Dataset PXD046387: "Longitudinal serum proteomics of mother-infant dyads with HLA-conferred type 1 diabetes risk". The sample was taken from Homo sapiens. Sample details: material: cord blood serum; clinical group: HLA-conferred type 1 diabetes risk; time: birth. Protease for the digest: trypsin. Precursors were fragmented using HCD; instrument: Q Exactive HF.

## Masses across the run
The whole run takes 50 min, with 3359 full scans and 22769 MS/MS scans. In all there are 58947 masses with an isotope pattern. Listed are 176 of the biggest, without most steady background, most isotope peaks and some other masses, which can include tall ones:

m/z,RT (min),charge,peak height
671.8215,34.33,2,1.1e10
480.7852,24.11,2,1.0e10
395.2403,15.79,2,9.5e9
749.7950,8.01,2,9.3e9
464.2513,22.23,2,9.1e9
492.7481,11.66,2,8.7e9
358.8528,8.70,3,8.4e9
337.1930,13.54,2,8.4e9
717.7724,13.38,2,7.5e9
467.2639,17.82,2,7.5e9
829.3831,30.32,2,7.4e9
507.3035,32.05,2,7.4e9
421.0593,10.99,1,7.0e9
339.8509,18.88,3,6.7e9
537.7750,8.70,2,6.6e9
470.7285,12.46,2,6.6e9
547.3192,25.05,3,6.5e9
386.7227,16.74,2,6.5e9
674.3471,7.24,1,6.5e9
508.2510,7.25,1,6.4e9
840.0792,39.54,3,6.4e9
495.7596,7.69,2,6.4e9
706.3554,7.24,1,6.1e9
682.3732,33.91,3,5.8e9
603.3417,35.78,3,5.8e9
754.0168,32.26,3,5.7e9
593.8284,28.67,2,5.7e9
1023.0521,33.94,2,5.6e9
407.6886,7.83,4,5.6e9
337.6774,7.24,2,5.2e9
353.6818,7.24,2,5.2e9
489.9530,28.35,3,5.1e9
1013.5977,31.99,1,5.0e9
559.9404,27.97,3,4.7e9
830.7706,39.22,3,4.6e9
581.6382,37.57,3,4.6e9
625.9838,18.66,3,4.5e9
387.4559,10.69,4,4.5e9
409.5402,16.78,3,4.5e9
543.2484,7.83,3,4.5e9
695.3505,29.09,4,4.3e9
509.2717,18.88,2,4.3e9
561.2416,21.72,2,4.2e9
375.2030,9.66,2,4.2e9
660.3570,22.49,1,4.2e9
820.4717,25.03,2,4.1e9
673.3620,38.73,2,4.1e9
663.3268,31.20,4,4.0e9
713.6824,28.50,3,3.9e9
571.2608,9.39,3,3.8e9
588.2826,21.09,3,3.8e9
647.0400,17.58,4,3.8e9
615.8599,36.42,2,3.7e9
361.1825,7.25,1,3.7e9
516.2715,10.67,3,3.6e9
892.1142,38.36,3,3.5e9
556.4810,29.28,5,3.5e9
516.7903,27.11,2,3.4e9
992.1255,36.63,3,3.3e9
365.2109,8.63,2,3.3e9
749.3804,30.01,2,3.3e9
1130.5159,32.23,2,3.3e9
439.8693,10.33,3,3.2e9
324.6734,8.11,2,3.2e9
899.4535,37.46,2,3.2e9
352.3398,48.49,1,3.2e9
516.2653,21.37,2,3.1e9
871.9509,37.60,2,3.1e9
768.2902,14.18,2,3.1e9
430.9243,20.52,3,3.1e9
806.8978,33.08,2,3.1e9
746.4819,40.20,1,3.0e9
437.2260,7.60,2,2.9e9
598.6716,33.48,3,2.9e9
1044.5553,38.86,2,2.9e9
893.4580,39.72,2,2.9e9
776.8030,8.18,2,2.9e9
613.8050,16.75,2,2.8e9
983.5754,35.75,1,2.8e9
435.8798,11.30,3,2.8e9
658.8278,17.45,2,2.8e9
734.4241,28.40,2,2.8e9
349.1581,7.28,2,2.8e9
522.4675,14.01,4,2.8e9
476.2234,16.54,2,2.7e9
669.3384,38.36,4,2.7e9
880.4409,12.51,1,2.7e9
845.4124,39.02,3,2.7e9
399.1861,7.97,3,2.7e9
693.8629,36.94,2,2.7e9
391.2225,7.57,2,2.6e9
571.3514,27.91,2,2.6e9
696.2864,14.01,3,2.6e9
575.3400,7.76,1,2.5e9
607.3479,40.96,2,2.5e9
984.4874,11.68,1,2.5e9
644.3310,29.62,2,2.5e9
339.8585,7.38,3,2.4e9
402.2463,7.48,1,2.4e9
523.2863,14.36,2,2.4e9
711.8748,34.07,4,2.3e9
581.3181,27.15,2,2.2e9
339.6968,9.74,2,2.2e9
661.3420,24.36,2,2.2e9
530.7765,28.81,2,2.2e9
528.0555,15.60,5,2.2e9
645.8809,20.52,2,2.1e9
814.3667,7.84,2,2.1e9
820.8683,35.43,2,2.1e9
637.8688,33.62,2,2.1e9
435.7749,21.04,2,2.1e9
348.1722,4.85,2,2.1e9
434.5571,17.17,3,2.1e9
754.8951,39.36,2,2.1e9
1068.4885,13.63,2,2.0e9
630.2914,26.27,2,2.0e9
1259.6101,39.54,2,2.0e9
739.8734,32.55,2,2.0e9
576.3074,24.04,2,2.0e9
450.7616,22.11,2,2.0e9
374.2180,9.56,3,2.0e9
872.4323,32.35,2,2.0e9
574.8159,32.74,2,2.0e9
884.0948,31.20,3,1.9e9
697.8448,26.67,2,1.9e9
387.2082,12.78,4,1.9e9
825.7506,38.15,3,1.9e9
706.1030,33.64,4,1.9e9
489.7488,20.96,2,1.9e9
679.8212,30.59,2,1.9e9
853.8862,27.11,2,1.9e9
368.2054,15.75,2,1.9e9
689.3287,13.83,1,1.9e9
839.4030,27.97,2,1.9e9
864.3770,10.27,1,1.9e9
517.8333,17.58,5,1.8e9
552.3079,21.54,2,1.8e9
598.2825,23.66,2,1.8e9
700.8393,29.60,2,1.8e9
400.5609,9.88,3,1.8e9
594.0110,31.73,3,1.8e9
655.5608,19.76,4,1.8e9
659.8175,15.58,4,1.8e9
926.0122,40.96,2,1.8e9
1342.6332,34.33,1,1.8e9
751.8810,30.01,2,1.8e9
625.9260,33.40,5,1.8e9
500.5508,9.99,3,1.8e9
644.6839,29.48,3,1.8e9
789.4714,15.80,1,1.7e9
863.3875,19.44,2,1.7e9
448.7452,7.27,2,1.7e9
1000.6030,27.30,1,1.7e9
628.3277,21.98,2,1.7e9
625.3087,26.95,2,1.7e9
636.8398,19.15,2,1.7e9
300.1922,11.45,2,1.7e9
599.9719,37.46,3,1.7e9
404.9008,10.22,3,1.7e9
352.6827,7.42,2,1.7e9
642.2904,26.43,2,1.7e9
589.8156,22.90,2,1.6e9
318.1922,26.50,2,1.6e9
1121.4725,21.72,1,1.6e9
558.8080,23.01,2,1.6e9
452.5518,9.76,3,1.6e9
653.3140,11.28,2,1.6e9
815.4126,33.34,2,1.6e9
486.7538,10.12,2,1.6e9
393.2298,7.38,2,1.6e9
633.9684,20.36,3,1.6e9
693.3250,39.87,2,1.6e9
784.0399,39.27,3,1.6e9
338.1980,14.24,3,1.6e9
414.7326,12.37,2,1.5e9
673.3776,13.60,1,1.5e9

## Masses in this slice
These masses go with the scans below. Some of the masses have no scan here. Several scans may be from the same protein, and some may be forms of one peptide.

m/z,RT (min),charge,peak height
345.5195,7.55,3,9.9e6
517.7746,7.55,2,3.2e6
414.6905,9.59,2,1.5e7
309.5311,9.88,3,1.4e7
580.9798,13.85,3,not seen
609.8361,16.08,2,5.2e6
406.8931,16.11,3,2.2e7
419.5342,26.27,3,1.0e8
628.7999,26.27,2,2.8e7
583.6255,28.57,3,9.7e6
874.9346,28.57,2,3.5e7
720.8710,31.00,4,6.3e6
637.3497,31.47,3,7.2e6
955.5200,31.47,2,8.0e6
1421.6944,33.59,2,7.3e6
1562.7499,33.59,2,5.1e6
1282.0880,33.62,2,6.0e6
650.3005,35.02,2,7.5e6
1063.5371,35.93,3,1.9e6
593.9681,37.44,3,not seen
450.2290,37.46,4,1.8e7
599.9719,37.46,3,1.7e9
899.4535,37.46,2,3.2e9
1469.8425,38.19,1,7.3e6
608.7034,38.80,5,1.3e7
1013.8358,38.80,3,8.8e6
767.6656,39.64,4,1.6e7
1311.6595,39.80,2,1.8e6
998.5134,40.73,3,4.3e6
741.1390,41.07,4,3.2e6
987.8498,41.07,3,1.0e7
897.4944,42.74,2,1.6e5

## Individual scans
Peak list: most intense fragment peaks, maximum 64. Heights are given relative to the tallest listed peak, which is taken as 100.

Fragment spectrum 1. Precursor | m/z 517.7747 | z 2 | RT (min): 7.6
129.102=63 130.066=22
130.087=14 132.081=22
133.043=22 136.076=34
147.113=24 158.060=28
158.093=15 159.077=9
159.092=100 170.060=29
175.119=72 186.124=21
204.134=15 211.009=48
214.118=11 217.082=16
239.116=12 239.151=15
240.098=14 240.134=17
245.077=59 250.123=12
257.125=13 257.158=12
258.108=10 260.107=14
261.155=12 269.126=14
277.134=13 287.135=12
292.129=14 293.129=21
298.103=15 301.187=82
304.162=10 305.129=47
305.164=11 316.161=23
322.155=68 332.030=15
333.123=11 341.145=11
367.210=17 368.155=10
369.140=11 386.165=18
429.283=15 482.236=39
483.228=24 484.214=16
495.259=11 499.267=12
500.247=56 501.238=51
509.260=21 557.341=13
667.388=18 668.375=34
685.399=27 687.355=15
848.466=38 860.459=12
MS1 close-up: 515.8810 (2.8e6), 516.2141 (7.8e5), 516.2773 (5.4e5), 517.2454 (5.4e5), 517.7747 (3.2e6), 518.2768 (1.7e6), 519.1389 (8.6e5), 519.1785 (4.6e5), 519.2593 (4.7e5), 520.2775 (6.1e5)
Peak labels: {"y1 +K": 147.11, "y2 +G": 204.13, "y3 +P": 301.19, "y4 +K": 429.28, "y5 +Q": 557.34, "y6 +Q": 685.40, "y7 +Y": 848.47, "y1-H2O": 129.10, "y1-NH3": 130.09, "y2-H2O": 186.12, "y6-NH3": 668.38, "a2": 322.16, "precursor-NH3++": 509.26, "immonium Y": 136.08, "immonium W": 159.09}
Proposed peptides:
1) WYQQKPGK (0.99)

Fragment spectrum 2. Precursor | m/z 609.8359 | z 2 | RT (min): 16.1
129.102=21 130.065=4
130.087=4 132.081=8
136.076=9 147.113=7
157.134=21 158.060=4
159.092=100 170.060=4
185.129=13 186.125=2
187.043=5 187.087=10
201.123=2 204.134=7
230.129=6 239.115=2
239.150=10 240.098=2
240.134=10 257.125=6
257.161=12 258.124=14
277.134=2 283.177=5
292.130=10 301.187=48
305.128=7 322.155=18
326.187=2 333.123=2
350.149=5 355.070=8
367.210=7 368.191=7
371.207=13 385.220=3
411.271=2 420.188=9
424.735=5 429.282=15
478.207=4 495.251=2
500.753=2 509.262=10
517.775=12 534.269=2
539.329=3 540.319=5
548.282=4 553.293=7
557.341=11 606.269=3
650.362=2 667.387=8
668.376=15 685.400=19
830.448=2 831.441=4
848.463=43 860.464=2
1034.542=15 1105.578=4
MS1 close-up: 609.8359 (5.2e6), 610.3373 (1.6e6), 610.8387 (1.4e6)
Against scan 1, the neutral mass is about 184.12 Da heavier. Recurring here: scan 1's y1, y2, y3, y4, y5, y6 and y7.
Peak labels: {"y1 +K": 147.11, "y2 +G": 204.13, "y3 +P": 301.19, "y4 +K": 429.28, "y5 +Q": 557.34, "y6 +Q": 685.40, "y7 +Y": 848.46, "y7++": 424.74, "y8 +W": 1034.54, "y8++": 517.78, "y9 +A": 1105.58, "y9++": 553.29, "b2 +LA": 185.13, "b3 +W": 371.21, "b4 +Y": 534.27, "y1-H2O": 129.10, "y1-NH3": 130.09, "y2-H2O": 186.13, "y3-H2O": 283.18, "y4-H2O": 411.27, "y5-NH3": 540.32, "y6-NH3": 668.38, "y7-NH3": 831.44, "y8-NH3++": 509.26, "a2": 157.13, "AW-CO internal": 230.13, "QQ internal": 257.13, "QK internal": 257.16, "AW internal": 258.12, "YQ internal": 292.13, "WY-CO internal": 322.16, "WY internal": 350.15, "QQK internal": 385.22, "YQQ internal": 420.19, "WYQ internal": 478.21, "YQQK internal": 548.28, "WYQQ internal": 606.27, "immonium Y": 136.08, "immonium W": 159.09}
Proposed peptides:
1) LAWYQQKPGK (0.99)

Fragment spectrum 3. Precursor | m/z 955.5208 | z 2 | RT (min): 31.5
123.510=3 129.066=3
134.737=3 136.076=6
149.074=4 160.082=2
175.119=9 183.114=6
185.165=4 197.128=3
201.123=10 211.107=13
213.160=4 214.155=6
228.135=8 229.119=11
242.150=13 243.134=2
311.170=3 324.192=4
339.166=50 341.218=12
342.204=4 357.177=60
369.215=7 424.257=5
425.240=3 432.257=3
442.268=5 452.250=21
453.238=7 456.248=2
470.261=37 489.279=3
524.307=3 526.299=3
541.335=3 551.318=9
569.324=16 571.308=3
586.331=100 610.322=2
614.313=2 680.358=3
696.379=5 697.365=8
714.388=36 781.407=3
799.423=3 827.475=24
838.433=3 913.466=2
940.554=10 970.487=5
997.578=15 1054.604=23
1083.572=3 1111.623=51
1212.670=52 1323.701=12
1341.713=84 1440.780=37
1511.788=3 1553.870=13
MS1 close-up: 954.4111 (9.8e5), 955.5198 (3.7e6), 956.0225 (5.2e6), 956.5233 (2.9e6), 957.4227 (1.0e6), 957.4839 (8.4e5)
Peak labels: {"y1 +R": 175.12, "y4 +GSL": 432.26, "y5 +G": 489.28, "y6 +P": 586.33, "y7 +Q": 714.39, "y8 +I": 827.48, "y9 +L": 940.55, "y10 +G": 997.58, "y11 +G": 1054.60, "y12 +G": 1111.62, "y13 +T": 1212.67, "y14 +E": 1341.71, "y15 +V": 1440.78, "y16 +L": 1553.87, "b2 +EV": 229.12, "b3 +Q": 357.18, "b4 +L": 470.26, "b5 +V": 569.32, "b7 +ET": 799.42, "b9 +GG": 913.47, "b10 +G": 970.49, "b11 +L": 1083.57, "y7-H2O": 696.38, "y7-NH3": 697.37, "y14-H2O": 1323.70, "b2-H2O": 211.11, "b3-H2O": 339.17, "b4-H2O": 452.25, "b4-NH3": 453.24, "b5-H2O": 551.32, "b6-H2O": 680.36, "b7-H2O": 781.41, "b8-H2O": 838.43, "a2": 201.12, "a4": 442.27, "a5": 541.34, "LV-CO internal": 185.17, "LV internal": 213.16, "QL-CO internal": 214.16, "VQ internal": 228.14, "QL internal": 242.15, "LVE-H2O internal": 324.19, "VQL internal": 341.22, "LVE internal": 342.20}
Proposed peptides:
1) EVQLVETGGGLIQPGGSLR (0.99)

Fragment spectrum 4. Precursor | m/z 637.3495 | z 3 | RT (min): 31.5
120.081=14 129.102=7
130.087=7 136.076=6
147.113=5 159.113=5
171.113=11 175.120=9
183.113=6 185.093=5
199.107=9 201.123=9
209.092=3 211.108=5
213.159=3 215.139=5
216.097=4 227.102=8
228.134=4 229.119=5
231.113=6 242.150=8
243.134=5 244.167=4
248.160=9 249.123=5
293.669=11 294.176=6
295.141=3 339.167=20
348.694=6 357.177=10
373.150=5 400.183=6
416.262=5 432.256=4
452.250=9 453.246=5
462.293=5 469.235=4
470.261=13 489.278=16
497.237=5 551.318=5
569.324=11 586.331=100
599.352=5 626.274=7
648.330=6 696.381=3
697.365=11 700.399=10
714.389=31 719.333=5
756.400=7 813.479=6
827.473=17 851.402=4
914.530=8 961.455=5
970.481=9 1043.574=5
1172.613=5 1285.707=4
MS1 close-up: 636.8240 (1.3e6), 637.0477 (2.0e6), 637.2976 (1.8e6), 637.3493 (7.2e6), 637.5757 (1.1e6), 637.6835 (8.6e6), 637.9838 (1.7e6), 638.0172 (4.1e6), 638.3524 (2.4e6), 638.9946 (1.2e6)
The same neutral mass as scan 3, in a different charge state and at about the same time. Recurring here: that scan's b5, b10, y1, y4, y5, y6, y7 and y8.
Peak labels: {"y1 +R": 175.12, "y4 +GSL": 432.26, "y5 +G": 489.28, "y6 +P": 586.33, "y6++": 293.67, "y7 +Q": 714.39, "y8 +I": 827.47, "b2 +EV": 229.12, "b3 +Q": 357.18, "b4 +L": 470.26, "b5 +V": 569.32, "b10": 970.48, "y7-H2O": 696.38, "y7-NH3": 697.37, "y7-H2O++": 348.69, "b2-H2O": 211.11, "b3-H2O": 339.17, "b4-H2O": 452.25, "b5-H2O": 551.32, "a2": 201.12, "GL internal": 171.11, "LV internal": 213.16, "TGG internal": 216.10, "VQ internal": 228.13, "QL internal": 242.15}
Proposed peptides:
1) EVQLVETGGGLIQPGGSLR (0.99)

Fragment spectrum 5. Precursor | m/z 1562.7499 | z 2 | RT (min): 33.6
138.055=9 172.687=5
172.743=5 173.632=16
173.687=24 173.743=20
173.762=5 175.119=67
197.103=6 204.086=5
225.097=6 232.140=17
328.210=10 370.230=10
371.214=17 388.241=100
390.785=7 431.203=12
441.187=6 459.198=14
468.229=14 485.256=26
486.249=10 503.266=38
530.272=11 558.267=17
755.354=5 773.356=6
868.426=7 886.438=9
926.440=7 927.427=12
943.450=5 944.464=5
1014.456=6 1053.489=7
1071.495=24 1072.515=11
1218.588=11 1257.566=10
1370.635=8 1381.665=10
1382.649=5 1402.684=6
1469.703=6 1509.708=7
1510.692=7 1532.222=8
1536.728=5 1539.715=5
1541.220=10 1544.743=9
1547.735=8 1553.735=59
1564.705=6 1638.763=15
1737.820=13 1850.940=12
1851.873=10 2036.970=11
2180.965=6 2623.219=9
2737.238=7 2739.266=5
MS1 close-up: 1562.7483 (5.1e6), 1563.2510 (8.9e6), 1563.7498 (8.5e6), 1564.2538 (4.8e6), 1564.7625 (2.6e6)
Peak labels: {"y1 +R": 175.12, "y3 +GR": 388.24, "y4 +D": 503.27, "y9": 944.46, "b4": 459.20, "b5 +V": 558.27, "b8 +GGT": 773.36, "b9 +L": 886.44, "b10 +G": 943.45, "b12 +QF": 1218.59, "b13 +Y": 1381.67, "b14 +Q": 1509.71, "b14++": 755.35, "b15 +E": 1638.76, "b16 +V": 1737.82, "b18 +LW": 2036.97, "b26": 2737.24, "y3-H2O": 370.23, "y3-NH3": 371.21, "y4-H2O": 485.26, "y4-NH3": 486.25, "y9-H2O": 926.44, "y9-NH3": 927.43, "y10-NH3": 1014.46, "y11-NH3": 1071.50, "y12-NH3": 1257.57, "y13-NH3": 1370.64, "y14-NH3": 1469.70, "b4-H2O": 441.19, "b9-H2O": 868.43, "a4": 431.20, "a5": 530.27, "precursor-H2O++": 1553.74, "SH-CO internal": 197.10, "SH internal": 225.10}
Proposed peptides:
1) FSSHVGGTLGQFYQEVLWGSPAASDDGRR (0.99)

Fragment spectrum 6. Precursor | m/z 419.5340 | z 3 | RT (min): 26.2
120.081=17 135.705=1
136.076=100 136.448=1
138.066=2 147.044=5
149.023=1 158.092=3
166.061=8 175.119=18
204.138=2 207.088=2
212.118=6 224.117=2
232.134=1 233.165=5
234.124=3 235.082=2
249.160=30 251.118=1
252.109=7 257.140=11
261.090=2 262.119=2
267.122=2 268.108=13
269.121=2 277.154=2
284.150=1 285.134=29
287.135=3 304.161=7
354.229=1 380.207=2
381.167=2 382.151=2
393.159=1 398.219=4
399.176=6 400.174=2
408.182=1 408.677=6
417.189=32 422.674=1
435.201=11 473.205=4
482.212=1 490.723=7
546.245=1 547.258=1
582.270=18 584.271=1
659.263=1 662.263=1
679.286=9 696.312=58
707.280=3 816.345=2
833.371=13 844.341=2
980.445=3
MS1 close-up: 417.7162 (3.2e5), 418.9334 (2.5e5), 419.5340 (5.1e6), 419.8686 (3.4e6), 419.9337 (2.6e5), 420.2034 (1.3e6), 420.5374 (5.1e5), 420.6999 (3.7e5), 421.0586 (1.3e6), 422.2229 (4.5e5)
Peak labels: {"y1 +R": 175.12, "y2 +E": 304.16, "y3 +M": 435.20, "y4 +F": 582.27, "y5 +N": 696.31, "y6 +H": 833.37, "y6++": 417.19, "y7 +F": 980.45, "y7++": 490.72, "b2 +YI": 277.15, "y1-NH3": 158.09, "y2-NH3": 287.14, "y5-NH3": 679.29, "y6-NH3": 816.35, "y6-H2O++": 408.18, "y6-NH3++": 408.68, "y7-NH3++": 482.21, "a2": 249.16, "NF-CO internal": 234.12, "HN internal": 252.11, "FH-CO internal": 257.14, "ME internal": 261.09, "NF internal": 262.12, "FH internal": 285.13, "NFM internal": 393.16, "IFH internal": 398.22, "FHN internal": 399.18, "FHNF internal": 546.25, "immonium F": 120.08, "immonium Y": 136.08}
Proposed peptides:
1) YIFHNFMER (0.99)

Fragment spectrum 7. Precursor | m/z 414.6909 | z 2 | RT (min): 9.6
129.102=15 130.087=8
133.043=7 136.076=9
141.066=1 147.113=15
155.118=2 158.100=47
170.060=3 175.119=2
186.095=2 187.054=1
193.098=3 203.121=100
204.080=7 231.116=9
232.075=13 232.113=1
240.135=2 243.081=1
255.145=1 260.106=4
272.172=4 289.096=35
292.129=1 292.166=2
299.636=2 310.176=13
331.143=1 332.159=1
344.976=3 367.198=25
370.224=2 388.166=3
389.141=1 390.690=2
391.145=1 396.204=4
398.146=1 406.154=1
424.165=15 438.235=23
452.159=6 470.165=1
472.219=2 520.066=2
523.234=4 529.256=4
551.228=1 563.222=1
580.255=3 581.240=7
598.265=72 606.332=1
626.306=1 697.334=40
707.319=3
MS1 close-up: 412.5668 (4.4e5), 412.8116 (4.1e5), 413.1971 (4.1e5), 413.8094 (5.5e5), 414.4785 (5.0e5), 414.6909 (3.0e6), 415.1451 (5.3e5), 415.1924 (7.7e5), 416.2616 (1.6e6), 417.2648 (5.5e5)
Peak labels: {"y1 +K": 147.11, "y2 +Y": 310.18, "y3 +G": 367.20, "y4 +A": 438.24, "y5 +C[Carbamidomethyl]": 598.27, "y5++": 299.64, "y6 +V": 697.33, "b2 +MV": 231.12, "b3 +C[Carbamidomethyl]": 391.15, "y1-H2O": 129.10, "y1-NH3": 130.09, "y2-H2O": 292.17, "y5-NH3": 581.24, "a2": 203.12, "C[Carbamidomethyl]A-CO internal": 204.08, "C[Carbamidomethyl]A internal": 232.08, "VC[Carbamidomethyl]-CO internal": 232.11, "VC[Carbamidomethyl] internal": 260.11, "C[Carbamidomethyl]AG internal": 289.10, "AGY internal": 292.13, "VC[Carbamidomethyl]A internal": 331.14, "VC[Carbamidomethyl]AG internal": 388.17, "C[Carbamidomethyl]AGY internal": 452.16, "immonium C(cam)": 133.04, "immonium Y": 136.08}
Proposed peptides:
1) MVC[Carbamidomethyl]AGYK (0.99)

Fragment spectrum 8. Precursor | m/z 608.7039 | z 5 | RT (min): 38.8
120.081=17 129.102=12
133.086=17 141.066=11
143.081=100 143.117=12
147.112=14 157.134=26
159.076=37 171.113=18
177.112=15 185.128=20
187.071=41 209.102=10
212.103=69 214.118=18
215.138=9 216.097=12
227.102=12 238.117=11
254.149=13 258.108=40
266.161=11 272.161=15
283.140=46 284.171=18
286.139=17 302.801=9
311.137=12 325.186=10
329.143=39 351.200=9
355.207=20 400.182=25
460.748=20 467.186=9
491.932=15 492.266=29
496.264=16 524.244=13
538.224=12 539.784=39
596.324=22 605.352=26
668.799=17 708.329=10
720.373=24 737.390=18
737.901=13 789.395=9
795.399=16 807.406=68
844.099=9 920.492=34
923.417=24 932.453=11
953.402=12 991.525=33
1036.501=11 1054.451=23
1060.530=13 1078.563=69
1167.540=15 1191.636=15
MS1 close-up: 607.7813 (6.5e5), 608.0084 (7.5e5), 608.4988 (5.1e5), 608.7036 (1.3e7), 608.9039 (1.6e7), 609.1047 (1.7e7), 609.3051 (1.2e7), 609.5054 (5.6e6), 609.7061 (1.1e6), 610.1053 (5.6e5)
Peak labels: {"y1 +K": 147.11, "y2 +H": 284.17, "y3 +A": 355.21, "y4 +H": 492.27, "y5 +L": 605.35, "y6 +D": 720.37, "y7 +S": 807.41, "y8 +L": 920.49, "y8++": 460.75, "y9 +A": 991.53, "y9++": 496.26, "y10 +S": 1078.56, "y10++": 539.78, "y11 +L": 1191.64, "y11++": 596.32, "y14++ +PNA": 737.39, "y14+++": 491.93, "b1 +[Carbamyl]-V": 143.08, "b2 +A": 214.12, "b3 +D": 329.14, "b4 +A": 400.18, "y1-H2O": 129.10, "y2-H2O": 266.16, "y7-H2O": 789.40, "b3-H2O": 311.14, "SA-H2O internal": 141.07, "AV-CO internal": 143.12, "AL-CO internal": 157.13, "SA internal": 159.08, "AV internal": 171.11, "AL internal": 185.13, "AD internal": 187.07, "AH internal": 209.10, "PN internal": 212.10, "LT internal": 215.14, "TN internal": 216.10, "ALS-H2O internal": 254.15, "ADA internal": 258.11, "ALS internal": 272.16, "PNA internal": 283.14, "HVDD internal": 467.19}
Proposed peptides:
1) [Carbamyl]-VADALTNAVAHVDDMPNALSALSDLHAHK (0.85)

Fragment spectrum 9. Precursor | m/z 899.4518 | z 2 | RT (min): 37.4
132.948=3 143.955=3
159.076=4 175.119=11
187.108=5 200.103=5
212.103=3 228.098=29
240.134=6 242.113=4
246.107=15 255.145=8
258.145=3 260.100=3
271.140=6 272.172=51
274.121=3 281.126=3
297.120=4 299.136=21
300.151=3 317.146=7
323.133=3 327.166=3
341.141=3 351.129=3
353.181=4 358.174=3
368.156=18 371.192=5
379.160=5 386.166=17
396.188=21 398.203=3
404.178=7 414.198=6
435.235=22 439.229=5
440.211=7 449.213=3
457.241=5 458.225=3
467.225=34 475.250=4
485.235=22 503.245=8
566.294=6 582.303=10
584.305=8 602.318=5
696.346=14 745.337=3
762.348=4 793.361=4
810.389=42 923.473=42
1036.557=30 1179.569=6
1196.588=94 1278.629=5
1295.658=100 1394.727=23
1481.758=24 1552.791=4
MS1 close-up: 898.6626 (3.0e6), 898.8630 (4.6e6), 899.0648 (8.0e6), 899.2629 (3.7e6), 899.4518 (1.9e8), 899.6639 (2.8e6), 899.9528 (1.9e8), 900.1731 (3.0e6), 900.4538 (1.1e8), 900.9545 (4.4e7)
Peak labels: {"y1 +R": 175.12, "y2 +P": 272.17, "y3 +Y": 435.24, "y4 +F": 582.30, "y5 +N": 696.35, "y6 +N": 810.39, "y7 +L": 923.47, "y8 +L": 1036.56, "y9 +C[Carbamidomethyl]": 1196.59, "y10 +V": 1295.66, "y11 +V": 1394.73, "y12 +S": 1481.76, "y13 +A": 1552.79, "b3 +SGT": 246.11, "b4 +A": 317.15, "b5 +S": 404.18, "b6 +V": 503.25, "b7 +V": 602.32, "b8 +C[Carbamidomethyl]": 762.35, "y2-NH3": 255.15, "y6-NH3": 793.36, "y9-NH3": 1179.57, "y10-NH3": 1278.63, "b3-H2O": 228.10, "b4-H2O": 299.14, "b5-H2O": 386.17, "b6-H2O": 485.24, "b7-H2O": 584.31, "a6": 475.25, "GT internal": 159.08, "SV internal": 187.11, "ASV-H2O internal": 240.13, "ASV internal": 258.15, "C[Carbamidomethyl]L internal": 274.12}
Proposed peptides:
1) SGTASVVC[Carbamidomethyl]LLNNFYPR (0.99)

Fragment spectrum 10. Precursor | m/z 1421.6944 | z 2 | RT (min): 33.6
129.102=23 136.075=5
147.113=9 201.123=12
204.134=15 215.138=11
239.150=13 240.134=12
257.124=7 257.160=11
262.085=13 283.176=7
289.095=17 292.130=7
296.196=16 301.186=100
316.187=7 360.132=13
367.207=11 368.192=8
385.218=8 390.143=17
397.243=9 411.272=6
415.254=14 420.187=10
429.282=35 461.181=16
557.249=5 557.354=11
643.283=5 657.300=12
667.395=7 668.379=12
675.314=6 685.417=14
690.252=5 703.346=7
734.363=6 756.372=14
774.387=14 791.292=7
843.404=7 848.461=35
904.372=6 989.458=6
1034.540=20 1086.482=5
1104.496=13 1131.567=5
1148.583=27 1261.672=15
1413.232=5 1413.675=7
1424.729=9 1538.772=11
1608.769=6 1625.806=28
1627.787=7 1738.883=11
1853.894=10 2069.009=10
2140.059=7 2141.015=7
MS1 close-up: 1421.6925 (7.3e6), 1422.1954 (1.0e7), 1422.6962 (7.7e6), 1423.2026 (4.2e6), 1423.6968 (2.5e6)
Against scan 1, this peptide measures about 1807.84 Da heavier. Shared peaks include that scan's y1, y2, y3, y4 and y7.
Peak labels: {"y1 +K": 147.11, "y2 +G": 204.13, "y3 +P": 301.19, "y4 +K": 429.28, "y7 +YQQ": 848.46, "y8 +W": 1034.54, "y9 +N": 1148.58, "y10 +L": 1261.67, "y11 +Y": 1424.73, "y12 +N": 1538.77, "y13 +S": 1625.81, "y14 +I": 1738.88, "y17 +SQD": 2069.01, "y18 +A": 2140.06, "b2 +VT": 201.12, "b4 +IT": 415.25, "b6 +C[Carbamidomethyl]Q": 703.35, "b7 +A": 774.39, "b10 +SQD": 1104.50, "y1-H2O": 129.10, "y3-H2O": 283.18, "y4-H2O": 411.27, "y9-NH3": 1131.57, "y13-NH3": 1608.77, "b3-H2O": 296.20, "b4-H2O": 397.24, "b7-H2O": 756.37, "b8-H2O": 843.40, "b10-H2O": 1086.48, "TI internal": 215.14, "QQ internal": 257.12, "QK internal": 257.16, "TC[Carbamidomethyl] internal": 262.09, "C[Carbamidomethyl]Q internal": 289.10, "YQ internal": 292.13, "TIT internal": 316.19, "C[Carbamidomethyl]QA internal": 360.13, "QQK internal": 385.22, "TC[Carbamidomethyl]Q internal": 390.14, "YQQ internal": 420.19, "TC[Carbamidomethyl]QA internal": 461.18, "immonium Y": 136.08}
Proposed peptides:
1) VTITC[Carbamidomethyl]QASQDISNYLNWYQQKPGK (0.99)

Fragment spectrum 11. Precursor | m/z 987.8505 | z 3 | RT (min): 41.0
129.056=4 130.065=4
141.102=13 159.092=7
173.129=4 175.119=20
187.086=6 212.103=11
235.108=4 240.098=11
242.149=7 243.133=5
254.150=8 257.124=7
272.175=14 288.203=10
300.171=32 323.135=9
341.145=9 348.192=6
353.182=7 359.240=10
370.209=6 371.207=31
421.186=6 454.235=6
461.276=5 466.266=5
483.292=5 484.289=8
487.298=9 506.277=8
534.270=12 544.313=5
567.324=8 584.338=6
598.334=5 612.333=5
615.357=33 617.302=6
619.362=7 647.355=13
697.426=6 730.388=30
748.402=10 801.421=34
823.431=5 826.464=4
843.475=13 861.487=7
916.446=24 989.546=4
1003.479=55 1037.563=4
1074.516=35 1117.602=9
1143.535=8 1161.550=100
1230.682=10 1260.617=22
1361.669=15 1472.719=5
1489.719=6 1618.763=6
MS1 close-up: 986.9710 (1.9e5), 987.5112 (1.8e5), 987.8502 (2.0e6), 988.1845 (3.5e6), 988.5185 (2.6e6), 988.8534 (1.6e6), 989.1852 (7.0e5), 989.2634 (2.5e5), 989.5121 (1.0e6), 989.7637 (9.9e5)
Peak labels: {"y1 +R": 175.12, "y2 +L": 288.20, "y3 +A": 359.24, "y4 +Q": 487.30, "y5 +Q": 615.36, "y6 +D": 730.39, "y7 +A": 801.42, "y8 +D": 916.45, "y9 +S": 1003.48, "y10 +A": 1074.52, "y11 +S": 1161.55, "y12 +V": 1260.62, "y13 +T": 1361.67, "y14 +Q": 1489.72, "y15 +E": 1618.76, "b2 +LW": 300.17, "b3 +A": 371.21, "b4 +Y": 534.27, "b5 +L": 647.36, "b6 +T": 748.40, "b7 +I": 861.49, "b8 +Q": 989.55, "b9 +Q": 1117.60, "b10 +L": 1230.68, "y5-NH3": 598.33, "y11-H2O": 1143.54, "b7-H2O": 843.48, "a2": 272.18, "a4": 506.28, "a5": 619.36, "AY internal": 235.11, "IQ internal": 242.15, "LE internal": 243.13, "QQ internal": 257.12, "AYL internal": 348.19, "IQQ internal": 370.21, "WAY internal": 421.19, "IQQL internal": 483.29, "immonium W": 159.09}
Proposed peptides:
1) LWAYLTIQQLLEQTVSASDADQQALR (0.99)

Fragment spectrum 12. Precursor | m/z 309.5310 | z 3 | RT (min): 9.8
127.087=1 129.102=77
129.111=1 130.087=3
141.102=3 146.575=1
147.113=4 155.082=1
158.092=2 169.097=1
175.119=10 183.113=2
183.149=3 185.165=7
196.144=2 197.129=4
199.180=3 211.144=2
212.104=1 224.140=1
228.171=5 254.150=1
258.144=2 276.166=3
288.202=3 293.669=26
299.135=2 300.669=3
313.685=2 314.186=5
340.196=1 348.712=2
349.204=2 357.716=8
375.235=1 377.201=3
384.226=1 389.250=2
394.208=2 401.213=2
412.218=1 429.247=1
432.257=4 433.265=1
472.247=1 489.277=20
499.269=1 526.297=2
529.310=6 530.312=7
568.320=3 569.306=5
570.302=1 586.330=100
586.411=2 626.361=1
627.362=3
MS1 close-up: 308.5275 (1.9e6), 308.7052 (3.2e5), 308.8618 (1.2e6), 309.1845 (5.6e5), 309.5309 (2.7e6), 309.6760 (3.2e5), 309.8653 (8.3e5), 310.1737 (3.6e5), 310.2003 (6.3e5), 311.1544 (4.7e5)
Peak labels: {"y1 +R": 175.12, "y2 +L": 288.20, "y3 +S": 375.24, "y4 +G": 432.26, "y5 +G": 489.28, "y6 +P": 586.33, "y6++": 293.67, "y7++ +K": 357.72, "y1-NH3": 158.09, "y5-NH3": 472.25, "y6-H2O": 568.32, "y6-NH3": 569.31, "y7-H2O++": 348.71, "y7-NH3++": 349.20, "b4-NH3++": 211.14, "a2": 185.17, "PG-CO internal": 127.09, "PG internal": 155.08, "PGG internal": 212.10, "VK internal": 228.17, "GSL internal": 258.14, "PGGS internal": 299.14, "KPGG internal": 340.20, "PGGSL internal": 412.22}
Proposed peptides:
1) LVKPGGSLR (0.99)

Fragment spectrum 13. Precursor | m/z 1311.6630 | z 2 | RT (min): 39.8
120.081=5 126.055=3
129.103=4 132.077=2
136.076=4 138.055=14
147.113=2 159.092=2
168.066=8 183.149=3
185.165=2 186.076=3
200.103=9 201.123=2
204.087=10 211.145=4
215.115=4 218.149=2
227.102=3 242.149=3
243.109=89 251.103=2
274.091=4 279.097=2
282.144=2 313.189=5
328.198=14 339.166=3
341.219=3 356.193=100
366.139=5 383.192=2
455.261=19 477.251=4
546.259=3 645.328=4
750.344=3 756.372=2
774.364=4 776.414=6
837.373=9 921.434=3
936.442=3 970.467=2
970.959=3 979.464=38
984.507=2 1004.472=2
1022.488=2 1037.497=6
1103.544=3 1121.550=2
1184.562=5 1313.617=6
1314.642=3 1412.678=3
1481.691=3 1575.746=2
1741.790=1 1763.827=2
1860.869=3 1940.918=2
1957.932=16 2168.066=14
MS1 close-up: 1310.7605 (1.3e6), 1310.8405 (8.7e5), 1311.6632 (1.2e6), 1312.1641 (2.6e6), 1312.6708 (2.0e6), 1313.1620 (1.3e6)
Peak labels: {"y1 +K": 147.11, "y2 +A": 218.15, "y4 +C[Carbamidomethyl]V": 477.25, "y7 +GTD": 750.34, "y8 +S": 837.37, "y9 +V": 936.44, "y10 +T": 1037.50, "y11 +F": 1184.56, "y12 +E": 1313.62, "y13 +V": 1412.68, "y14 +Y": 1575.75, "y16 +ST": 1763.83, "y17 +P": 1860.87, "y18 +P": 1957.93, "y18++": 979.46, "y20 +PL": 2168.07, "b2 +[Carbamyl]-AQ": 243.11, "b3 +L": 356.19, "b4 +V": 455.26, "y1-H2O": 129.10, "y2-NH3": 201.12, "y18-NH3": 1940.92, "y18-H2O++": 970.47, "y18-NH3++": 970.96, "b3-NH3": 339.17, "a2": 215.12, "a3": 328.20, "PL-CO internal": 183.15, "PL internal": 211.15, "QL internal": 242.15, "PPS internal": 282.14, "QLV internal": 341.22, "PPST internal": 383.19, "PPSTY internal": 546.26, "PPSTYV internal": 645.33, "immonium F": 120.08, "immonium Y": 136.08}
Proposed peptides:
1) [Carbamyl]-AQLVPLPPSTYVEFTVSGTDC[Carbamidomethyl]VAK (0.85)

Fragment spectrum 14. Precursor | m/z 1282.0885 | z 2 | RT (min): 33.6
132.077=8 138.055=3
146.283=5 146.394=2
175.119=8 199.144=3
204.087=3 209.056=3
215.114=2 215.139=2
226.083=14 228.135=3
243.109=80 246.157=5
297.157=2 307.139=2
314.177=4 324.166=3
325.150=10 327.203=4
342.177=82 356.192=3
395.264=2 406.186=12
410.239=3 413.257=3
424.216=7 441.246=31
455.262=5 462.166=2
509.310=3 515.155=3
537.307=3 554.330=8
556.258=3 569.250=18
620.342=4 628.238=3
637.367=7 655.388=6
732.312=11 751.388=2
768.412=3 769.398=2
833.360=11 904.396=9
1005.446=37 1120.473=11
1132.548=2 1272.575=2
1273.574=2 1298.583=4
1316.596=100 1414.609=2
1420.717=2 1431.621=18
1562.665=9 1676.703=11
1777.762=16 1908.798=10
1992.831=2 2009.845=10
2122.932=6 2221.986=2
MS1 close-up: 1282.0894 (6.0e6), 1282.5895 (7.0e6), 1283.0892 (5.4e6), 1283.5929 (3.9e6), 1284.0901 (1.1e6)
Peak labels: {"y1 +R": 175.12, "y2 +A": 246.16, "y3 +C[Carbamidomethyl]": 406.19, "y4 +Y": 569.25, "y5 +Y": 732.31, "y6 +T": 833.36, "y7 +A": 904.40, "y8 +T": 1005.45, "y9 +D": 1120.47, "y11 +PV": 1316.60, "y12 +D": 1431.62, "y13 +M": 1562.67, "y14 +N": 1676.70, "y15 +T": 1777.76, "y16 +M": 1908.80, "y17 +T": 2009.85, "y18 +L": 2122.93, "y19 +V": 2221.99, "b2 +NQ": 243.11, "b3 +V": 342.18, "b4 +V": 441.25, "b5 +L": 554.33, "b10": 1132.55, "y11-H2O": 1298.58, "y17-NH3": 1992.83, "b2-NH3": 226.08, "b3-H2O": 324.17, "b3-NH3": 325.15, "b4-NH3": 424.22, "b5-NH3": 537.31, "b6-H2O": 637.37, "b7-H2O": 768.41, "b7-NH3": 769.40, "a2": 215.11, "precursor-NH3++": 1273.57, "VV internal": 199.14, "LT internal": 215.14, "QV internal": 228.14, "QVV internal": 327.20, "TNMD internal": 462.17}
Proposed peptides:
1) NQVVLTMTNMDPVDTATYYC[Carbamidomethyl]AR (0.99)

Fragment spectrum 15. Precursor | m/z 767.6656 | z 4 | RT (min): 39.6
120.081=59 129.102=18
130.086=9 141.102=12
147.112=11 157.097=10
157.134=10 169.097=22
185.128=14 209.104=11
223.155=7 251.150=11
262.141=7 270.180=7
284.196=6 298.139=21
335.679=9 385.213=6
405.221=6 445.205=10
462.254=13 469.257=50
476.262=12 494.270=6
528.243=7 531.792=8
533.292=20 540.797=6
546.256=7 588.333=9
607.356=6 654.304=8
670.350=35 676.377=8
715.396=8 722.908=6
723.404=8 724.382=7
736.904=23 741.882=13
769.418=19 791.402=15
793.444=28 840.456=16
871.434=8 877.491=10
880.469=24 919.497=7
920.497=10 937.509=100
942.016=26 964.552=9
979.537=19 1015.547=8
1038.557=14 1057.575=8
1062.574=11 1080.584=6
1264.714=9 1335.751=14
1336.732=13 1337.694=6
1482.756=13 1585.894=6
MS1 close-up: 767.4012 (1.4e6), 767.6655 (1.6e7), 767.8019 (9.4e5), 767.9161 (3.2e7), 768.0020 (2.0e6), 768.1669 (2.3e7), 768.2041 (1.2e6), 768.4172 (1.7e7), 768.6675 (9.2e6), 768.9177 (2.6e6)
Peak labels: {"y1 +K": 147.11, "y2 +D": 262.14, "y4 +SL": 462.25, "y5 +A": 533.29, "y6 +H": 670.35, "y6++": 335.68, "y7 +V": 769.42, "y7++": 385.21, "y8 +A": 840.46, "y9 +P": 937.51, "y9++": 469.26, "y10 +T": 1038.56, "y14": 1482.76, "y14++": 741.88, "b1 +[Carbamyl]-L": 157.10, "b2 +L": 270.18, "b4 +SH": 494.27, "b5 +C[Carbamidomethyl]": 654.30, "b7 +LL": 880.47, "b8 +V": 979.54, "b9 +T": 1080.58, "b9++": 540.80, "b11 +LA": 1264.71, "b12 +A": 1335.75, "b13++ +H": 736.90, "b14 +L": 1585.89, "b14++": 793.44, "b16++ +PA": 877.49, "b17++ +E": 942.02, "b18++ +F": 1015.55, "y1-NH3": 130.09, "y9-H2O": 919.50, "b4-H2O": 476.26, "b9-H2O": 1062.57, "b9-H2O++": 531.79, "b10-H2O++": 588.33, "a1": 129.10, "PA-CO internal": 141.10, "LA-CO internal": 157.13, "PA internal": 169.10, "LA internal": 185.13, "AH internal": 209.10, "HL-CO internal": 223.16, "HL internal": 251.15, "PAE internal": 298.14, "PAVH internal": 405.22, "PAEF internal": 445.21, "PAEFT internal": 546.26, "immonium F": 120.08}
Proposed peptides:
1) [Carbamyl]-LLSHC[Carbamidomethyl]LLVTLAAHLPAEFTPAVHASLDK (0.85)

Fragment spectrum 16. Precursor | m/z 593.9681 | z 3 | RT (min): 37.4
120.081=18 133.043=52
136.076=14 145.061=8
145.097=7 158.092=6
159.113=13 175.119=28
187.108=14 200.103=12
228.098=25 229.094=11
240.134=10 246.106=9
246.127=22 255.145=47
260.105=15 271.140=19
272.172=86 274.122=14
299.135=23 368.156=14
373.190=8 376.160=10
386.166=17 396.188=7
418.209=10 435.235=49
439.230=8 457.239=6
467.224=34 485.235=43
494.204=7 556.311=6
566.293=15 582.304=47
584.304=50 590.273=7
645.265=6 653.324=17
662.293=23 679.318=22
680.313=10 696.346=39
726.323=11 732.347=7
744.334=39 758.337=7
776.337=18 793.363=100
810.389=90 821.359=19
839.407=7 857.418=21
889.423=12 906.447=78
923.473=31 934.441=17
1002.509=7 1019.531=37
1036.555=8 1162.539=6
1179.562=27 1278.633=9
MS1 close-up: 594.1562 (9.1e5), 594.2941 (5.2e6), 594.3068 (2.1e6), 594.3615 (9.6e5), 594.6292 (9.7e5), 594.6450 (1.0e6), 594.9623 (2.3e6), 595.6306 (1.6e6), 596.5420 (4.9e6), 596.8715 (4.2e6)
Relative to scan 9, the neutral mass is about 18.01 Da lighter. Shared peaks include scan 9's y1, y2, y3, y4, y5, y6, y7 and y8. Moved by the same mass: scan 9's b5 to 386.17, b6 to 485.24, b7 to 584.30, b8 to 744.33.
Peak labels: {"y1 +R": 175.12, "y2 +P": 272.17, "y3 +Y": 435.24, "y4 +F": 582.30, "y5 +N": 696.35, "y6 +N": 810.39, "y7 +L": 923.47, "y8 +L": 1036.56, "b2 +SG": 145.06, "b3 +T": 246.11, "b5 +AS[Dehydrated]": 386.17, "b6 +V": 485.24, "b7 +V": 584.30, "b8 +C[Carbamidomethyl]": 744.33, "b9 +L": 857.42, "y1-NH3": 158.09, "y2-NH3": 255.15, "y3-NH3": 418.21, "y5-NH3": 679.32, "y6-NH3": 793.36, "y7-NH3": 906.45, "y8-NH3": 1019.53, "y9-NH3": 1179.56, "y10-NH3": 1278.63, "b3-H2O": 228.10, "b4-H2O": 299.14, "b5-H2O": 368.16, "b6-H2O": 467.22, "b7-H2O": 566.29, "b8-H2O": 726.32, "b9-H2O": 839.41, "a6": 457.24, "a7": 556.31, "NN internal": 229.09, "AS[Dehydrated]V internal": 240.13, "C[Carbamidomethyl]L-CO internal": 246.13, "VC[Carbamidomethyl] internal": 260.11, "C[Carbamidomethyl]L internal": 274.12, "VC[Carbamidomethyl]L internal": 373.19, "NNF internal": 376.16, "immonium F": 120.08, "immonium C(cam)": 133.04, "immonium Y": 136.08}
Proposed peptides:
1) SGTAS[Dehydrated]VVC[Carbamidomethyl]LLNNFYPR (0.75)
2) SGT[Dehydrated]ASVVC[Carbamidomethyl]LLNNFYPR (0.15)
The peaks do not settle the modification site.

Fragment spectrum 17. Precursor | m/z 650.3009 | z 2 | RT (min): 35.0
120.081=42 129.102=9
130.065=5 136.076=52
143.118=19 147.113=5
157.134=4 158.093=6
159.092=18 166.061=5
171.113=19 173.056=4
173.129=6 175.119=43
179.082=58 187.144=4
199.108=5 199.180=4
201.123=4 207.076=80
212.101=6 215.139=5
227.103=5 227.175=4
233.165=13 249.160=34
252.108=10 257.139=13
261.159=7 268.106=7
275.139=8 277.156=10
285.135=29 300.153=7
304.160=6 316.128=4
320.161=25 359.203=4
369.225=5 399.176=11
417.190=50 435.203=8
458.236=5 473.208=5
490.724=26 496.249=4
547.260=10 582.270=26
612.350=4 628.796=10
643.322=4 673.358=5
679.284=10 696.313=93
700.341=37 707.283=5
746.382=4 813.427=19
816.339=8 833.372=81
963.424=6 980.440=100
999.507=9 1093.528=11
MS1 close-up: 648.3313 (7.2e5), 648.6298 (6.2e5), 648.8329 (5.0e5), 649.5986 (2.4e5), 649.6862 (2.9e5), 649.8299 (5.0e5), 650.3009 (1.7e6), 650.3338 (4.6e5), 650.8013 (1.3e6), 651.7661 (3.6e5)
Compared with scan 6, this peptide measures about 43.01 Da heavier. Shared peaks include scan 6's y2, y3, y4, y5, y6, y6++, y7 and y7++. Shifted by that mass: scan 6's b2 to 320.16.
Peak labels: {"y1 +R": 175.12, "y2 +E": 304.16, "y3 +M": 435.20, "y4 +F": 582.27, "y5 +N": 696.31, "y6 +H": 833.37, "y6++": 417.19, "y7 +F": 980.44, "y7++": 490.72, "y8 +I": 1093.53, "y8++": 547.26, "b1 +[Carbamyl]-Y": 207.08, "b2 +I": 320.16, "y1-NH3": 158.09, "y5-NH3": 679.28, "y6-NH3": 816.34, "a1": 179.08, "IF-CO internal": 233.17, "HN internal": 252.11, "FH-CO internal": 257.14, "IF internal": 261.16, "FH internal": 285.14, "FHN internal": 399.18, "immonium F": 120.08, "immonium Y": 136.08}
Proposed peptides:
1) [Carbamyl]-YIFHNFMER (0.90)

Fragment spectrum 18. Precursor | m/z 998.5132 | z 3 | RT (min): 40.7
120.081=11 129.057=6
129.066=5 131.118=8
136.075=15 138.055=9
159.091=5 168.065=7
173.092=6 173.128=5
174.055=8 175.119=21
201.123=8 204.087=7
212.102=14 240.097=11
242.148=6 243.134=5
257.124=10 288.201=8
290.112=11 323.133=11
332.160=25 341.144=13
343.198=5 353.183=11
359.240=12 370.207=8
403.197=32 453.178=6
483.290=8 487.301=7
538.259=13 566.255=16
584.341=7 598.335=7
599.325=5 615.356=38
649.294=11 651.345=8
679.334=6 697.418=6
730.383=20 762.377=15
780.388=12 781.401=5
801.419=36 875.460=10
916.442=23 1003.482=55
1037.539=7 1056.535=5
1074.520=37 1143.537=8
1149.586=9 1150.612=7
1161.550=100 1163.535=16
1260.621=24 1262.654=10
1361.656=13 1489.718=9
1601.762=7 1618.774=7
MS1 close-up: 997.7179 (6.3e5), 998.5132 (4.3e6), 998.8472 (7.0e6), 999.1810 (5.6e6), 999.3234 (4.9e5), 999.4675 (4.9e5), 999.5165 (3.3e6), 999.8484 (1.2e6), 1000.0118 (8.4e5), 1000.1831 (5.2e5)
Against scan 11, the neutral mass is about 31.99 Da heavier. Recurring here: scan 11's y8, y9, y10, y11, y12, y13, y14 and y15. Shifted by that mass: scan 11's b2 to 332.16, b3 to 403.20, b4 to 566.26, b5 to 679.33, b6 to 780.39.
Peak labels: {"y1 +R": 175.12, "y2 +L": 288.20, "y3 +A": 359.24, "y4 +Q": 487.30, "y5 +Q": 615.36, "y6 +D": 730.38, "y7 +A": 801.42, "y8 +D": 916.44, "y9 +S": 1003.48, "y10 +A": 1074.52, "y11 +S": 1161.55, "y12 +V": 1260.62, "y13 +T": 1361.66, "y14 +Q": 1489.72, "y15 +E": 1618.77, "b2 +LW[Dioxidation]": 332.16, "b3 +A": 403.20, "b4 +Y": 566.26, "b5 +L": 679.33, "b6 +T": 780.39, "b9 +IQQ": 1149.59, "b10 +L": 1262.65, "y5-NH3": 598.34, "y11-H2O": 1143.54, "y15-NH3": 1601.76, "b6-H2O": 762.38, "b7-H2O": 875.46, "a5": 651.35, "TV-CO internal": 173.13, "TV internal": 201.12, "IQ internal": 242.15, "LE internal": 243.13, "QQ internal": 257.12, "W[Dioxidation]A internal": 290.11, "TIQ internal": 343.20, "IQQ internal": 370.21, "W[Dioxidation]AY internal": 453.18, "IQQL internal": 483.29, "immonium Y": 136.08, "immonium W": 159.09}
Proposed peptides:
1) LW[Dioxidation]AYLTIQQLLEQTVSASDADQQALR (0.90)

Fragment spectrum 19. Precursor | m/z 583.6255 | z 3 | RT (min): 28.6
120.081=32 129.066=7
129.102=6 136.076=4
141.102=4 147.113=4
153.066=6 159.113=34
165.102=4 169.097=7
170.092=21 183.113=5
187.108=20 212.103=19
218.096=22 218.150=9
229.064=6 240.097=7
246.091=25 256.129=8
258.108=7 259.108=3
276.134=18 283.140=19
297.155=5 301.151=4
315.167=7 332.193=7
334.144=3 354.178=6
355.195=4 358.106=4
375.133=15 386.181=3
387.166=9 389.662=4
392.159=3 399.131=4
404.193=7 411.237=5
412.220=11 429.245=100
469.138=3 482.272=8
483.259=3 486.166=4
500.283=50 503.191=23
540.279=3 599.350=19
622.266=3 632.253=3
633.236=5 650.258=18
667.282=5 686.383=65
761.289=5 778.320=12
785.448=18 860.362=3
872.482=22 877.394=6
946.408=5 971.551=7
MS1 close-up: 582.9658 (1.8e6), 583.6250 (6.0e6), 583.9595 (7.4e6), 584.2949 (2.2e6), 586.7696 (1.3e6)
Peak labels: {"y1 +K": 147.11, "y2 +A": 218.15, "y3 +N": 332.19, "y4 +P": 429.25, "y5 +A": 500.28, "y6 +V": 599.35, "y7 +S": 686.38, "y8 +V": 785.45, "y9 +S": 872.48, "y10 +V": 971.55, "b2 +NM": 246.09, "b3 +E": 375.13, "b4 +Q": 503.19, "b5 +F": 650.26, "b6 +Q": 778.32, "b7 +V": 877.39, "y1-H2O": 129.10, "y3-NH3": 315.17, "y4-H2O": 411.24, "y4-NH3": 412.22, "y5-NH3": 483.26, "b2-NH3": 229.06, "b3-NH3": 358.11, "b4-NH3": 486.17, "b5-H2O": 632.25, "b5-NH3": 633.24, "b6-NH3": 761.29, "b7-NH3": 860.36, "b8-H2O": 946.41, "a2": 218.10, "a5": 622.27, "AP-CO internal": 141.10, "VS-CO internal": 159.11, "AP internal": 169.10, "VS internal": 187.11, "PN internal": 212.10, "EQ-H2O internal": 240.10, "EQ internal": 258.11, "QF internal": 276.13, "APN internal": 283.14, "APNA internal": 354.18, "SVAP internal": 355.20, "QFQ internal": 404.19, "immonium F": 120.08}
Proposed peptides:
1) NMEQFQVSVSVAPNAK (0.99)

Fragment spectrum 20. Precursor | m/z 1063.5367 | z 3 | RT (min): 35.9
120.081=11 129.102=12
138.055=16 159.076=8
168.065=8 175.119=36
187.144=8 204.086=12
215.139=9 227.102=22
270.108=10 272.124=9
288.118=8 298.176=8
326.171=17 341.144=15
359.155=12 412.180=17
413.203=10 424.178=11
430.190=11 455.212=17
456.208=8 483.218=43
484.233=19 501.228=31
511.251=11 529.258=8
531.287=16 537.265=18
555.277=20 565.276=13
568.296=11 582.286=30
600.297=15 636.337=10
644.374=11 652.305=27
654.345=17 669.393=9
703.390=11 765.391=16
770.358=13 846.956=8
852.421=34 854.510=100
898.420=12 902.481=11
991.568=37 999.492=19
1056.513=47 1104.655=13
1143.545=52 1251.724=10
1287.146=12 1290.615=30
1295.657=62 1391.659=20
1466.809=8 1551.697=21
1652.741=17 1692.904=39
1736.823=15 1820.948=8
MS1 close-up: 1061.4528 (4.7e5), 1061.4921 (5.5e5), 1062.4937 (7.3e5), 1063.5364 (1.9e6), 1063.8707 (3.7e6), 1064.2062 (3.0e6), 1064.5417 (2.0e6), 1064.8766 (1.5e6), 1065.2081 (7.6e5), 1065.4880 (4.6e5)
Peak labels: -
Proposed peptides: unidentified

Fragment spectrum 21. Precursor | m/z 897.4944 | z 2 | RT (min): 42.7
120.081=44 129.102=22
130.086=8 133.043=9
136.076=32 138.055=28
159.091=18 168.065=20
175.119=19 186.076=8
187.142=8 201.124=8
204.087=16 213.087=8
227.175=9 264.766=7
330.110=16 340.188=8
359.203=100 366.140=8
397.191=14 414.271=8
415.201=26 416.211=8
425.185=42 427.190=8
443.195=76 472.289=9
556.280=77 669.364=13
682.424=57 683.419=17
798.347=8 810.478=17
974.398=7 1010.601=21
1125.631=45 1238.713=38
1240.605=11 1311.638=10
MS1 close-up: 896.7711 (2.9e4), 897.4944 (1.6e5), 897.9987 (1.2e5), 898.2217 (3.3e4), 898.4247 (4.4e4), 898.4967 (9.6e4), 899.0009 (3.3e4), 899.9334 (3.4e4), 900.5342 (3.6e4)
Peak labels: {"y1 +R": 175.12, "y3 +PS": 359.20, "y4 +L": 472.29, "y6 +PL": 682.42, "y7 +Q": 810.48, "y9 +LS": 1010.60, "y10 +D": 1125.63, "y11 +L": 1238.71, "b3 +C[Pyro-carbamidomethyl]VS": 330.11, "b4 +L": 443.20, "b5 +L": 556.28, "b6 +L": 669.36, "b4-H2O": 425.19, "a4": 415.20, "SL internal": 201.12, "LL internal": 227.18}
Proposed peptides:
1) C[Pyro-carbamidomethyl]VSLLLDLSQPLLPSR (0.70)

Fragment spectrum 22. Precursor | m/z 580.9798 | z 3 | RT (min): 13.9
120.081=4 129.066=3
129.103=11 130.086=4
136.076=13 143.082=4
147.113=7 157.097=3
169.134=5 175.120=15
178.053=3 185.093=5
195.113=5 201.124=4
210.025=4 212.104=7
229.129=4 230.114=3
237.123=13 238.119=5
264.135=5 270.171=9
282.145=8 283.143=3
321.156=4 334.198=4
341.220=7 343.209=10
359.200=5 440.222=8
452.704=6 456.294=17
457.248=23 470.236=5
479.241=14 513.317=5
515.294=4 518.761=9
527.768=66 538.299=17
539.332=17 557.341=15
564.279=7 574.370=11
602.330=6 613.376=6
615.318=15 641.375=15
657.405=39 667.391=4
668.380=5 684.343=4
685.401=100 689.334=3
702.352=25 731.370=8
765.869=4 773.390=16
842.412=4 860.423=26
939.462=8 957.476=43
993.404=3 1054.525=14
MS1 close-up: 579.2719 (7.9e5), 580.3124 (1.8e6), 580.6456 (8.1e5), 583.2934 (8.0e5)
Peak labels: {"y1 +R": 175.12, "y3 +PS": 359.20, "y5 +GV": 515.29, "y6 +S": 602.33, "y7 +E": 731.37, "y9-H2O++": 457.25, "immonium Y": 136.08}
Proposed peptides:
1) LLMYKASSLESGVPSR via the M+3 peak (0.45)

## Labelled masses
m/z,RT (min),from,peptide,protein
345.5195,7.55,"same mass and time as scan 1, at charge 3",WYQQKPGK,Immunoglobulin kappa light chain (P0DOX7) (or a close relative)
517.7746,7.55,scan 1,WYQQKPGK,Immunoglobulin kappa light chain (P0DOX7) (or a close relative)
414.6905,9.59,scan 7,MVC[Carbamidomethyl]AGYK,KLKB1
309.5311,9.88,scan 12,LVKPGGSLR,IGHV3-21 (or a close relative)
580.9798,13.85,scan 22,LLMYKASSLESGVPSR via the M+3 peak (only a guess),"Immunoglobulin kappa light chain (P0DOX7), if the peptide is right"
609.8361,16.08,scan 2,LAWYQQKPGK,Immunoglobulin kappa light chain (P0DOX7) (or a close relative)
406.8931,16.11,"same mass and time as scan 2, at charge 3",LAWYQQKPGK,Immunoglobulin kappa light chain (P0DOX7) (or a close relative)
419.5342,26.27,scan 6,YIFHNFMER,ITIH4
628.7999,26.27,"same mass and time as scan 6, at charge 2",YIFHNFMER,ITIH4
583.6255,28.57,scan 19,NMEQFQVSVSVAPNAK,ITIH4
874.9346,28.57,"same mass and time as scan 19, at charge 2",NMEQFQVSVSVAPNAK,ITIH4
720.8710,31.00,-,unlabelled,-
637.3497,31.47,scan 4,EVQLVETGGGLIQPGGSLR,Immunoglobulin alpha-2 heavy chain (P0DOX2) (or a close relative)
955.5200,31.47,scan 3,EVQLVETGGGLIQPGGSLR,Immunoglobulin alpha-2 heavy chain (P0DOX2) (or a close relative)
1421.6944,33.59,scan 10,VTITC[Carbamidomethyl]QASQDISNYLNWYQQKPGK,IGKV1-33
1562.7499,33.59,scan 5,FSSHVGGTLGQFYQEVLWGSPAASDDGRR,ITIH4
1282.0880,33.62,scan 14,NQVVLTMTNMDPVDTATYYC[Carbamidomethyl]AR,IGHV2-70D (or a close relative)
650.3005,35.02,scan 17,[Carbamyl]-YIFHNFMER,ITIH4
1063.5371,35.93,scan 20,unlabelled,-
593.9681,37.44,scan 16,SGTAS[Dehydrated]VVC[Carbamidomethyl]LLNNFYPR (site uncertain),Immunoglobulin kappa light chain (P0DOX7) (or a close relative)
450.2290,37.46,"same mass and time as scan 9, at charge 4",SGTASVVC[Carbamidomethyl]LLNNFYPR,Immunoglobulin kappa light chain (P0DOX7) (or a close relative)
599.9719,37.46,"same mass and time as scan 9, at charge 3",SGTASVVC[Carbamidomethyl]LLNNFYPR,Immunoglobulin kappa light chain (P0DOX7) (or a close relative)
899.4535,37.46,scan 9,SGTASVVC[Carbamidomethyl]LLNNFYPR,Immunoglobulin kappa light chain (P0DOX7) (or a close relative)
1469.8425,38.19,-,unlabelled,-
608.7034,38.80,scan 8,[Carbamyl]-VADALTNAVAHVDDMPNALSALSDLHAHK,HBA1 (or a close relative)
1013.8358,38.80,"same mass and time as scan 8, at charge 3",[Carbamyl]-VADALTNAVAHVDDMPNALSALSDLHAHK,HBA1 (or a close relative)
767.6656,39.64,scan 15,[Carbamyl]-LLSHC[Carbamidomethyl]LLVTLAAHLPAEFTPAVHASLDK,HBA1 (or a close relative)
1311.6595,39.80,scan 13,[Carbamyl]-AQLVPLPPSTYVEFTVSGTDC[Carbamidomethyl]VAK,AHSG
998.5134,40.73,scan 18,LW[Dioxidation]AYLTIQQLLEQTVSASDADQQALR,ITIH4
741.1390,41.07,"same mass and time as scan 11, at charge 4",LWAYLTIQQLLEQTVSASDADQQALR,ITIH4
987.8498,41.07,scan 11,LWAYLTIQQLLEQTVSASDADQQALR,ITIH4
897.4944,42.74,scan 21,C[Pyro-carbamidomethyl]VSLLLDLSQPLLPSR (uncertain),"CD93, if the peptide is right"

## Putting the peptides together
- Scans 1, 2, 9 and 16: 3 peptides of Immunoglobulin kappa light chain (P0DOX7). These scans cover residues 33-42 and 127-142 of its 214 residues. Each could also come from a close relative. Scan 22 may belong here too.
- Scans 5, 6, 11, 17, 18 and 19: 4 peptides of Inter-alpha-trypsin inhibitor heavy chain H4 (ITIH4, Q14624). These scans cover residues 124-139, 538-572 and 867-895 of its 930 residues.
- Scans 8 and 15: 2 peptides of Hemoglobin subunit alpha (HBA1, P69905). These scans cover residues 63-91 and 101-128 of its 142 residues.